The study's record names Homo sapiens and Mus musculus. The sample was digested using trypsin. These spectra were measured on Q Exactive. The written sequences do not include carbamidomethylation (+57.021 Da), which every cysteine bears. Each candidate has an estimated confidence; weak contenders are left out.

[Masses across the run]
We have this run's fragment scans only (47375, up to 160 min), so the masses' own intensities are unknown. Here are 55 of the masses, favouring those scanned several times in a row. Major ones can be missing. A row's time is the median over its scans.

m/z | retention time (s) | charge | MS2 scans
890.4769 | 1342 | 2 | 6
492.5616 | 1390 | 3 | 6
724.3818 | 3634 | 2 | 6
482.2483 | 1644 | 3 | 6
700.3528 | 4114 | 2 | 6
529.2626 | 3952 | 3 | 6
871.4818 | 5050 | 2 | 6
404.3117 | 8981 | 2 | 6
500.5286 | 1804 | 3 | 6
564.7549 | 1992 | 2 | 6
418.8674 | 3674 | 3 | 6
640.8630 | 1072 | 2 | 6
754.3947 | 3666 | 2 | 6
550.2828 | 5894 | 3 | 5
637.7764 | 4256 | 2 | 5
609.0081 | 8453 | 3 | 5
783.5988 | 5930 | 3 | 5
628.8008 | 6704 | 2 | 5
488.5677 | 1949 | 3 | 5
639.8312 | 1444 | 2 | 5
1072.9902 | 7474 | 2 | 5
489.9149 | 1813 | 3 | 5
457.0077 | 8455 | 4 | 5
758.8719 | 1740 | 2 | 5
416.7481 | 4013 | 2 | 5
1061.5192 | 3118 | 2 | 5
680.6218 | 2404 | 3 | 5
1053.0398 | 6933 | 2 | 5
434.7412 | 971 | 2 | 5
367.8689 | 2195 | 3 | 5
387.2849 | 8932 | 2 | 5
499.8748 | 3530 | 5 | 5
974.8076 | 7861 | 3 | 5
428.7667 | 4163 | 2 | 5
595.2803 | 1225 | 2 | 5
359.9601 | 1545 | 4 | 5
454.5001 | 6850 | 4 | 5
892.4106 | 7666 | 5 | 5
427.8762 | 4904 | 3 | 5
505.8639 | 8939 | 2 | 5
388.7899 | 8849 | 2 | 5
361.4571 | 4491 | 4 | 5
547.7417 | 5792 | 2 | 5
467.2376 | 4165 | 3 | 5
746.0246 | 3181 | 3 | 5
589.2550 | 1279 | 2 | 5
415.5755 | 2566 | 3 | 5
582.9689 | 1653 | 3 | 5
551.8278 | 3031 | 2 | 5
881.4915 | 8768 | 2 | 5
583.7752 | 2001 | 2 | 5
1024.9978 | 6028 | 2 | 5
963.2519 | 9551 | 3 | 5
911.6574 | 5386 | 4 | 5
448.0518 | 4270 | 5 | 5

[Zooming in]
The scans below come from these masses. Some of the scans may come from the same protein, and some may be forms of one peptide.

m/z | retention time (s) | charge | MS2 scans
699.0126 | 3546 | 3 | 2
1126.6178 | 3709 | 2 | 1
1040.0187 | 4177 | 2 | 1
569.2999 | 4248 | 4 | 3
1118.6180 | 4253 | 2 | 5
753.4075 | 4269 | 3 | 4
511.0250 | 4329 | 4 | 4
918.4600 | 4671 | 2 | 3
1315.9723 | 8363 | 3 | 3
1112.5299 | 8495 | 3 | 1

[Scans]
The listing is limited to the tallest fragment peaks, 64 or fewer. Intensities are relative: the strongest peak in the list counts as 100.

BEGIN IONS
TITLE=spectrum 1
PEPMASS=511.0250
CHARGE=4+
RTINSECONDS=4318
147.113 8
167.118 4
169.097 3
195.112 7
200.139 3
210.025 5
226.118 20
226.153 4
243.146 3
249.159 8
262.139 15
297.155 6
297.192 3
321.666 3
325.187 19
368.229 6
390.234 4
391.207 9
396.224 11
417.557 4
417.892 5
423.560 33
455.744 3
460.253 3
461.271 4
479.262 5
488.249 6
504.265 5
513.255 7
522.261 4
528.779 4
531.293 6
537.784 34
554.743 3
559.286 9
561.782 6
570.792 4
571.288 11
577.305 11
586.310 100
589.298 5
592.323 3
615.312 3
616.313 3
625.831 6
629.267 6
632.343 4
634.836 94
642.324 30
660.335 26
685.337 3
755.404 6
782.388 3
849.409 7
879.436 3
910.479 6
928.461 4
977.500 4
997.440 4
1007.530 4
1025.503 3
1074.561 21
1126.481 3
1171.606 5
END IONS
Rank 1: APQVYTIPPPKEQMAKDK (prob. 99%)
Peak identities: y1 147.113, PP-CO internal 167.118, b2 169.097, PP internal 195.112, AK internal 200.139, PQ internal 226.118, PK internal 226.153, y2 262.139, b3 297.155, PQV internal 325.187, a4 368.229, y3 390.234, y10^3+ 391.207, b4 396.224, y11^3+ 423.560, y4 461.271, PQVY internal 488.249, y9-H2O^2+ 528.779, a5 531.293, y9^2+ 537.784, b5 559.286, y10-H2O^2+ 577.305, y10^2+ 586.310, PQVYT internal 589.298, y11-H2O^2+ 625.831, a6 632.343, y11^2+ 634.836, b6-H2O 642.324, b6 660.335, PKEQMA internal 685.337, b7-H2O 755.404, y7 849.409, y8 977.500, y9 1074.561, y10 1171.606

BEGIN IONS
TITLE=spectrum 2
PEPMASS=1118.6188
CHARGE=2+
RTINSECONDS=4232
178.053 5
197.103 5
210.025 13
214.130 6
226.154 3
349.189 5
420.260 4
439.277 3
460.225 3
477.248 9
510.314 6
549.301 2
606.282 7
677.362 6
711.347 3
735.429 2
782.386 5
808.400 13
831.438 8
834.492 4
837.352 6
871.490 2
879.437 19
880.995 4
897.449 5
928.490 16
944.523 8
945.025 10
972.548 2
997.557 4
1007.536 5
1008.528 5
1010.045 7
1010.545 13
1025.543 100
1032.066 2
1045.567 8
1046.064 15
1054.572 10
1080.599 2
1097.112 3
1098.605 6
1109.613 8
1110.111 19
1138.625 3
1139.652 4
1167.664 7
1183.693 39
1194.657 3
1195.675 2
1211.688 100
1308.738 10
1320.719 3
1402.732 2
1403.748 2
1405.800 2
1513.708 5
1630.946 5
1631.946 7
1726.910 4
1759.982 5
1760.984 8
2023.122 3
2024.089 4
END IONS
Rank 1: GRPKAPQVYTIPPPKEQMAK (prob. 99%)
Peak identities: b2-NH3 197.103, b2 214.130, PK internal 226.154, y3 349.189, PPPK internal 420.260, b4 439.277, y4-NH3 460.225, y4 477.248, b5 510.314, PPPKE internal 549.301, PPPKEQ internal 677.362, PPKEQM internal 711.347, b7 735.429, y7 831.438, b8 834.492, b16-H2O^2+ 871.490, y8 928.490, b17^2+ 944.523, b17^2+ iso1 945.025, b9 997.557, y9-H2O 1007.536, b18^2+ 1010.045, b18^2+ iso1 1010.545, y9 1025.543, b19^2+ 1045.567, b19^2+ iso1 1046.064, b10-H2O 1080.599, b10 1098.605, parent-H2O^2+ 1109.613, parent-NH3^2+ 1110.111, y10 1138.625, a11 1183.693, b11-NH3 1194.657, b11 1211.688, b12 1308.738, y12 1402.732, y12 iso1 1403.748, b13 1405.800, b15 1630.946, b15 iso1 1631.946, y15 1726.910, b16 1759.982, b16 iso1 1760.984

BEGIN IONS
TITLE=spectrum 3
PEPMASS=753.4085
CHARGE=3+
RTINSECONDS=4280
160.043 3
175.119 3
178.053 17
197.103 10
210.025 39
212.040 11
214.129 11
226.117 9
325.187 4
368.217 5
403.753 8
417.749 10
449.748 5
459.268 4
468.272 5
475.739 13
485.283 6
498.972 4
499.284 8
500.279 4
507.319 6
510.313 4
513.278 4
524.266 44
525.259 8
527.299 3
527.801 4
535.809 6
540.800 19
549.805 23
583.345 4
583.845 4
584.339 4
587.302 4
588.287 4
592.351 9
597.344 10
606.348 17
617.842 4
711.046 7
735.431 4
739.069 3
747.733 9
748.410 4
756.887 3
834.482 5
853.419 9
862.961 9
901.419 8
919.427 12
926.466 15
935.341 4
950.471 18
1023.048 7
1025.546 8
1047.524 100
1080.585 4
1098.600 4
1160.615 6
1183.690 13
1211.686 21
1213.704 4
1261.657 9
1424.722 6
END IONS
Rank 1: GRPKAPQVYTIPPPKEQMAK and a sodium ion in place of a proton (+21.982 Da), position not fixed by the fragments (prob. 40%) / other (prob. 60%)
Peak identities: b2-NH3 197.103, b2 214.129, PQ internal 226.117, PQV internal 325.187, b7^2+ 368.217, b8^2+ 417.749, y8^2+ 475.739, b9^2+ 499.284, b5 510.313, y9^2+ 524.266, b10-H2O^2+ 540.800, b10^2+ 549.805, b11-H2O^2+ 597.344, b11^2+ 606.348, b7 735.431, parent-NH3^3+ 747.733, b8 834.482, y7 853.419, y8 950.471, y18^2+ 1023.048, y9 1047.524, b10-H2O 1080.585, b10 1098.600, y10 1160.615, a11 1183.690, b11 1211.686, y11 1261.657, y12 1424.722

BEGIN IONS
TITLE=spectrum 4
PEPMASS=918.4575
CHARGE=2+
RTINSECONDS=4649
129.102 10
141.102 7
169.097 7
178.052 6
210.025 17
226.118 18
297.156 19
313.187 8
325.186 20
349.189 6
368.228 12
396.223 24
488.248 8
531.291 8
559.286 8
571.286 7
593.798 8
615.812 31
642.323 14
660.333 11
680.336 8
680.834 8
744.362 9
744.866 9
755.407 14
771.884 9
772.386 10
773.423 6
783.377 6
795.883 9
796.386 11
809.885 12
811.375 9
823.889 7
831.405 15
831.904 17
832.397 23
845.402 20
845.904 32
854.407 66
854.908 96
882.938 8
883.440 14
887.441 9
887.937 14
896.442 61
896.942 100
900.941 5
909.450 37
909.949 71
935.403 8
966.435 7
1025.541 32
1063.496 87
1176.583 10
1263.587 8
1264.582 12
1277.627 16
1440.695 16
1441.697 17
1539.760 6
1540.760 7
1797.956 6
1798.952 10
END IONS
Against scan 1, this peptide measures about 205.17 Da lighter. Recurring here: that scan's b2, b3, b4, b5 and b6. Shifted by that mass: scan 1's y10 to 966.435 (y8 here).
Rank 1: APQVYTIPPPKEQMAK + a calcium ion in place of two protons (+37.947 Da) (site open) (prob. 90%)
Peak identities: y1-H2O 129.102, a2 141.102, b2 169.097, b3 297.156, PQV internal 325.186, y3 349.189, a4 368.228, b4 396.223, PQVY internal 488.248, a5 531.291, b5 559.286, b6-H2O 642.323, b6 660.333, b12^2+ 680.336, b12^2+ iso1 680.834, b13^2+ 744.362, b13^2+ iso1 744.866, b7-H2O 755.407, b7 773.423, b14^2+ 809.885, b15^2+ 845.402, b15^2+ iso1 845.904, y15^2+ 882.938, y15^2+ iso1 883.440, parent-H2O^2+ 909.450, parent-NH3^2+ 909.949, y8 966.435, y9 1063.496, y10 1176.583, y11 1277.627, y12 1440.695, y12 iso1 1441.697, y13 1539.760, y13 iso1 1540.760

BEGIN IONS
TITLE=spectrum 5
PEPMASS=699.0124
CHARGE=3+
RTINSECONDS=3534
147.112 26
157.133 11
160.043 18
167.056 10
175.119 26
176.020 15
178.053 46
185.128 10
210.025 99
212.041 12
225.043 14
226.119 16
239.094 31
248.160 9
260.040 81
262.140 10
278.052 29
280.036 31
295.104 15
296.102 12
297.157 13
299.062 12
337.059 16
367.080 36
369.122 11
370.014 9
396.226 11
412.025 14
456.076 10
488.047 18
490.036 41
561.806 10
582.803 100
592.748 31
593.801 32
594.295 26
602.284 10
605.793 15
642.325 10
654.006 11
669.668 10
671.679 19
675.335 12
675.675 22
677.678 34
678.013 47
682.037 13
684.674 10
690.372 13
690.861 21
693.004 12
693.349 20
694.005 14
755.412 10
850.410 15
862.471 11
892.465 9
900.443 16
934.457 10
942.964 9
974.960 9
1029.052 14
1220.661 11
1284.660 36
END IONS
Rank 1: APQVYTIPPPKEQM[+15.9949]AKDK and a calcium ion in place of two protons (+37.947 Da), position not fixed by the fragments (prob. 35%) / other (prob. 65%)
Peak identities: y1 147.112, y2 262.140, b3 297.157, b4 396.226, b6-H2O 642.325, y17^3+ 675.335, y17^3+ iso1 675.675, parent-CH4SO^3+ 677.678, parent-CH4SO^3+ iso1 678.013, parent-H2O^3+ 693.004, b7-H2O 755.412, y14^2+ 850.410, b17^2+ 974.960

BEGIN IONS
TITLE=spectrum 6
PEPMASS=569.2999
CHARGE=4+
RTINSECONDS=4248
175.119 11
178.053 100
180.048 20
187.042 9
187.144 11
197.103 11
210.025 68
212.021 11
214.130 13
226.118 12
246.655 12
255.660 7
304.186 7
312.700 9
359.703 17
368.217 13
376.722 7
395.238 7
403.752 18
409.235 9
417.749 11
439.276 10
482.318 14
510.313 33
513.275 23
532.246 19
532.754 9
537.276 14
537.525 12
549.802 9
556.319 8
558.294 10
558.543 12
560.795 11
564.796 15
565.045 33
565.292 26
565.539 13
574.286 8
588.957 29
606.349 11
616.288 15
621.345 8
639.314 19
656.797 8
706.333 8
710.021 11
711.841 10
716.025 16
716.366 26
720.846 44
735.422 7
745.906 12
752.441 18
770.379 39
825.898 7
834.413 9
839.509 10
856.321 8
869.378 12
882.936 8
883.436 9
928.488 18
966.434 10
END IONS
Against scan 2, this peptide measures about 37.95 Da heavier. Recurring here: that scan's b2, b4, b5 and b7. Shifted by that mass: that scan's y7 to 869.378, y8 to 966.434.
Rank 1: GRPKAPQVYTIPPPKEQMAK plus a calcium ion in place of two protons (+37.947 Da), site not determined (prob. 90%)
Peak identities: b2-NH3 197.103, b2 214.130, PQ internal 226.118, b5-H2O^2+ 246.655, b5^2+ 255.660, b6^2+ 304.186, b7-NH3^2+ 359.703, b7^2+ 368.217, b8-NH3^2+ 409.235, b8^2+ 417.749, b4 439.276, a5 482.318, b5 510.313, y9^2+ 532.246, b10^2+ 549.802, parent-H2O^4+ 564.796, parent-NH3^4+ 565.045, parent-NH3^4+ iso1 565.292, parent-NH3^4+ iso2 565.539, y15^3+ 588.957, b11^2+ 606.349, y11^2+ 639.314, b19^3+ 710.021, y12-H2O^2+ 711.841, y12^2+ 720.846, b7 735.422, y13^2+ 770.379, y14-NH3^2+ 825.898, y14^2+ 834.413, y7 869.378, y15^2+ 882.936, y15^2+ iso1 883.436, y8 966.434

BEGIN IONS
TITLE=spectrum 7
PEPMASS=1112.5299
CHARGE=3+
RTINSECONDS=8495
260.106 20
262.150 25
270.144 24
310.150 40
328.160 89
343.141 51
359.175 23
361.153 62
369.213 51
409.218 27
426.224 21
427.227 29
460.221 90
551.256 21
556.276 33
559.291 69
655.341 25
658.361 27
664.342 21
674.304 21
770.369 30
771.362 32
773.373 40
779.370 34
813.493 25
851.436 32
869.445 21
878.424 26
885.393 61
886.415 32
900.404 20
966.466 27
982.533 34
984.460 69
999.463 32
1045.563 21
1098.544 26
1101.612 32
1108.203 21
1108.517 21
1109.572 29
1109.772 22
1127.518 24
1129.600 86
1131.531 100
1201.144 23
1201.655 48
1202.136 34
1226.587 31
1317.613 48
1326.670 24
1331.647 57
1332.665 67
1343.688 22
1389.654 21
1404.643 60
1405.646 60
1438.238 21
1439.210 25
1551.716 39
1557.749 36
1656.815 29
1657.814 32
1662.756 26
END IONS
Rank 1: VTCVVVDISKDDPEVQFSWFVDDVEVHTA (prob. 99%)
Peak identities: CV internal 260.106, y3-H2O 310.150, y3 328.160, b3-H2O 343.141, CVV internal 359.175, b3 361.153, y4-H2O 409.218, y4 427.227, b4 460.221, y5 556.276, b5 559.291, y6 655.341, b6 658.361, y7 770.369, b14^2+ 779.370, y8 885.393, b17^2+ 966.466, y9 984.460, b10 1101.612, y10 1131.531, y11 1317.613, b12 1331.647, y12 1404.643, y12 iso1 1405.646, y13 1551.716, b14 1557.749, b15 1656.815, b15 iso1 1657.814, y14-NH3 1662.756

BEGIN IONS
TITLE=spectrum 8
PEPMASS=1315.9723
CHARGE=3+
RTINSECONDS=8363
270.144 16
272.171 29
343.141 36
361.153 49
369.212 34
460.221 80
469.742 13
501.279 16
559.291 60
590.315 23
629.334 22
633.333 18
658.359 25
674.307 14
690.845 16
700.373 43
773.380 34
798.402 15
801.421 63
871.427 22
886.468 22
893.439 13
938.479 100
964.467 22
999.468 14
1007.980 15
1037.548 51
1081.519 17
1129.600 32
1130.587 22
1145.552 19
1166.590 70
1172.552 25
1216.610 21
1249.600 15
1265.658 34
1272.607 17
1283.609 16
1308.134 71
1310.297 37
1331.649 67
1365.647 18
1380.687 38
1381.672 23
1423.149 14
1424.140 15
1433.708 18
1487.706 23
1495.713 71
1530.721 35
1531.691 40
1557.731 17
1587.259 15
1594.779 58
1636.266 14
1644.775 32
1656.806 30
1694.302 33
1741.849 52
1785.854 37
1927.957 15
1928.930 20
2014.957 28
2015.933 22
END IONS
Against scan 7, this peptide measures about 610.33 Da heavier. The peaks in common include that scan's b3, b4, b5, b6, b12, b14 and b15. Moved by the same mass: scan 7's y3 to 938.479 (y8 here), y4 to 1037.548 (y9 here), y5 to 1166.590 (y10 here), y6 to 1265.658 (y11 here), y7 to 1380.687 (y12 here).
Rank 1: VTCVVVDISKDDPEVQFSWFVDDVEVHTAQTQPR (prob. 99%)
Peak identities: y2 272.171, b3-H2O 343.141, b3 361.153, b4 460.221, y8^2+ 469.742, y4 501.279, b5 559.291, y5 629.334, y11^2+ 633.333, b6 658.359, y12^2+ 690.845, y6 700.373, b7 773.380, y7 801.421, y15^2+ 871.427, b8 886.468, y8 938.479, y16^2+ 964.467, y17-NH3^2+ 999.468, y17^2+ 1007.980, y9 1037.548, y18^2+ 1081.519, y19^2+ 1145.552, y10 1166.590, b11 1216.610, y11 1265.658, b22^2+ 1283.609, y22^2+ 1308.134, parent-NH3^3+ 1310.297, b12 1331.649, y23^2+ 1365.647, y12 1380.687, y24^2+ 1423.149, y13 1495.713, y26^2+ 1530.721, b14 1557.731, y27^2+ 1587.259, y14 1594.779, y28-NH3^2+ 1636.266, y28^2+ 1644.775, b15 1656.806, y29^2+ 1694.302, y15 1741.849, y17 2014.957

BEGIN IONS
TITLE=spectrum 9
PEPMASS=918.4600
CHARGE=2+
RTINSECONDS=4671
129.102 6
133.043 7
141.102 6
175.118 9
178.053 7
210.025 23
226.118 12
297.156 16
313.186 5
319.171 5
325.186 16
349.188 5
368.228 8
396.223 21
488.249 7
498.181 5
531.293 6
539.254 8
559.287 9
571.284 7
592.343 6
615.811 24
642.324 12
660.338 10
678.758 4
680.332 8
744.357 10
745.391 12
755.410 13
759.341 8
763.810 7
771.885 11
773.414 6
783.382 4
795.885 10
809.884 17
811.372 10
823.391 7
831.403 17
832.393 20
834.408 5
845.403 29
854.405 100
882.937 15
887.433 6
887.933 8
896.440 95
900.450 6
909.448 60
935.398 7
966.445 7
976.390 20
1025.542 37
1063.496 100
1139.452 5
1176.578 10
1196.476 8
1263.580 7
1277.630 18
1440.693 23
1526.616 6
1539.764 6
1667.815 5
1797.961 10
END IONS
The same precursor as scan 4 and at about the same time. A modification may sit on another residue here, which would move the fragments between the two sites. Shared peaks include scan 4's y3, y8, y9, y10, y11, y12, y13 and y15^2+.
Rank 1: APQVYTIPPPKEQMAK and a potassium ion in place of a proton (+37.956 Da), position not fixed by the fragments (prob. 90%)
Peak identities: y1-H2O 129.102, a2 141.102, PQ internal 226.118, b3 297.156, PQV internal 325.186, y3 349.188, a4 368.228, b4 396.223, PQVY internal 488.249, a5 531.293, b5 559.287, b6-H2O 642.324, b6 660.338, b12^2+ 680.332, b13^2+ 744.357, b7-H2O 755.410, b7 773.414, b14^2+ 809.884, y14^2+ 834.408, b15^2+ 845.403, y15^2+ 882.937, parent-H2O^2+ 909.448, y8 966.445, y9 1063.496, y10 1176.578, y11 1277.630, y12 1440.693, y13 1539.764, y14 1667.815

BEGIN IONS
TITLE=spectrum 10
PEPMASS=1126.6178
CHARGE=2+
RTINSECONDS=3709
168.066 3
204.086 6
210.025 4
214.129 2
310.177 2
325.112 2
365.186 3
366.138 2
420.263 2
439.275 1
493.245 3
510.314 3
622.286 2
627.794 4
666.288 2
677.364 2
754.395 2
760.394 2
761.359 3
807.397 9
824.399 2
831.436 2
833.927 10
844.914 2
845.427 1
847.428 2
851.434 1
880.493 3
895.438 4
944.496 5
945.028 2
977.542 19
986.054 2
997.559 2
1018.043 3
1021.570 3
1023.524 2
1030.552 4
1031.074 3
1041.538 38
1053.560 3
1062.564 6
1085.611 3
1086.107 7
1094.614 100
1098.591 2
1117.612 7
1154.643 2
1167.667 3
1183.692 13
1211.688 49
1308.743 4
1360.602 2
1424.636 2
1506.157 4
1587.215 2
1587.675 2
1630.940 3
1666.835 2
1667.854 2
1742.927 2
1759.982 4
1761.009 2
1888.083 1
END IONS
Against scan 2, the neutral mass is about 16.00 Da heavier. Shared peaks include scan 2's b4, b5, b9, b10, b11, b12, b15 and b16. Shifted by that mass, divided by the ion's charge: scan 2's b18^2+ to 1018.043, b19^2+ to 1053.560, y3 to 365.186, y4 to 493.245, y7 to 847.428.
Rank 1: GRPKAPQVYTIPPPKEQM[+15.9949]AK (prob. 99%)
Peak identities: b2 214.129, y3 365.186, PPPK internal 420.263, b4 439.275, y4 493.245, b5 510.314, y5 622.286, PPPKEQ internal 677.364, y7 847.428, b16^2+ 880.493, y8 944.496, y9-CH4SO 977.542, b9 997.559, b18^2+ 1018.043, y9-H2O 1023.524, y9 1041.538, b19^2+ 1053.560, parent-CH4SO^2+ 1094.614, b10 1098.591, parent-H2O^2+ 1117.612, a11 1183.692, b11 1211.688, b12 1308.743, b15 1630.940, y15 1742.927, b16 1759.982

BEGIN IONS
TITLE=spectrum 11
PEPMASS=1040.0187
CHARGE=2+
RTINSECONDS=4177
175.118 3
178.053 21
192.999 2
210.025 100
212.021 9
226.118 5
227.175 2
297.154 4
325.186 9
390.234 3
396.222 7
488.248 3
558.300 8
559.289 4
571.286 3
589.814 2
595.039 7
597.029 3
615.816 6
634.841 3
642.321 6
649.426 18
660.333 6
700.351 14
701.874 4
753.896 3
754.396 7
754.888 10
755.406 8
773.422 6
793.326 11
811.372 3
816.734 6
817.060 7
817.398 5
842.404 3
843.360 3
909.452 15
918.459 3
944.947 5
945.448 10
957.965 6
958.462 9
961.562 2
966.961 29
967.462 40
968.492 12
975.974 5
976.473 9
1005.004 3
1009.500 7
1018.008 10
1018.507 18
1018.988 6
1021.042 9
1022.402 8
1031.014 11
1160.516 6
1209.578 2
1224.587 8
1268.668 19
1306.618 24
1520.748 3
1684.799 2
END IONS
Compared with scan 1, the neutral mass is about 37.95 Da heavier. Shared peaks include that scan's b3, b4, b5, b6 and y3. Moved by the same mass: that scan's y10 to 1209.578.
Rank 1: APQVYTIPPPKEQMAKDK plus a calcium ion in place of two protons (+37.947 Da), site not determined (prob. 90%)
Peak identities: b3 297.154, PQV internal 325.186, y3 390.234, b4 396.222, PQVY internal 488.248, b5 559.289, b6-H2O 642.321, b6 660.333, b7-H2O 755.406, b7 773.422, y14^2+ 842.404, b16^2+ 909.452, b17-H2O^2+ 957.965, b17-NH3^2+ 958.462, b17^2+ 966.961, b17^2+ iso1 967.462, parent-H2O^2+ 1031.014, y10 1209.578, y11 1306.618, y13 1520.748

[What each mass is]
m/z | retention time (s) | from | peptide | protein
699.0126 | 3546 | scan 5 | APQVYTIPPPKEQM[+15.9949]AKDK plus a calcium ion in place of two protons (+37.947 Da), site not determined (only a guess) | Ighg1, if the peptide is right
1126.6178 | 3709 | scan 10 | GRPKAPQVYTIPPPKEQM[+15.9949]AK | Ighg1
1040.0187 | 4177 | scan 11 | APQVYTIPPPKEQMAKDK with a calcium ion in place of two protons (+37.947 Da) (unlocalised) | Ighg1
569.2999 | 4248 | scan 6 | GRPKAPQVYTIPPPKEQMAK plus a calcium ion in place of two protons (+37.947 Da), site not determined | Ighg1
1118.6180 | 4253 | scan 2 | GRPKAPQVYTIPPPKEQMAK | Ighg1
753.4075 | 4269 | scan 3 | GRPKAPQVYTIPPPKEQMAK with a sodium ion in place of a proton (+21.982 Da); the site is not settled (only a guess) | Ighg1, if the peptide is right
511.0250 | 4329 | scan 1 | APQVYTIPPPKEQMAKDK | Ighg1
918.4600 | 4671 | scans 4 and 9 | APQVYTIPPPKEQMAK with a calcium ion in place of two protons (+37.947 Da) (unlocalised) | Ighg1
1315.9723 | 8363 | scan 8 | VTCVVVDISKDDPEVQFSWFVDDVEVHTAQTQPR | Ighg1
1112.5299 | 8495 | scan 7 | VTCVVVDISKDDPEVQFSWFVDDVEVHTA | Ighg1

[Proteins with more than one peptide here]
- Scans 1, 2, 4, 6, 7, 8, 9, 10 and 11: 5 peptides of Ig gamma-1 chain C region secreted form (Ighg1, P01868, Mus musculus). These scans cover residues 136-169 and 218-239 of its 324 residues. Scans 3 and 5 may belong here too.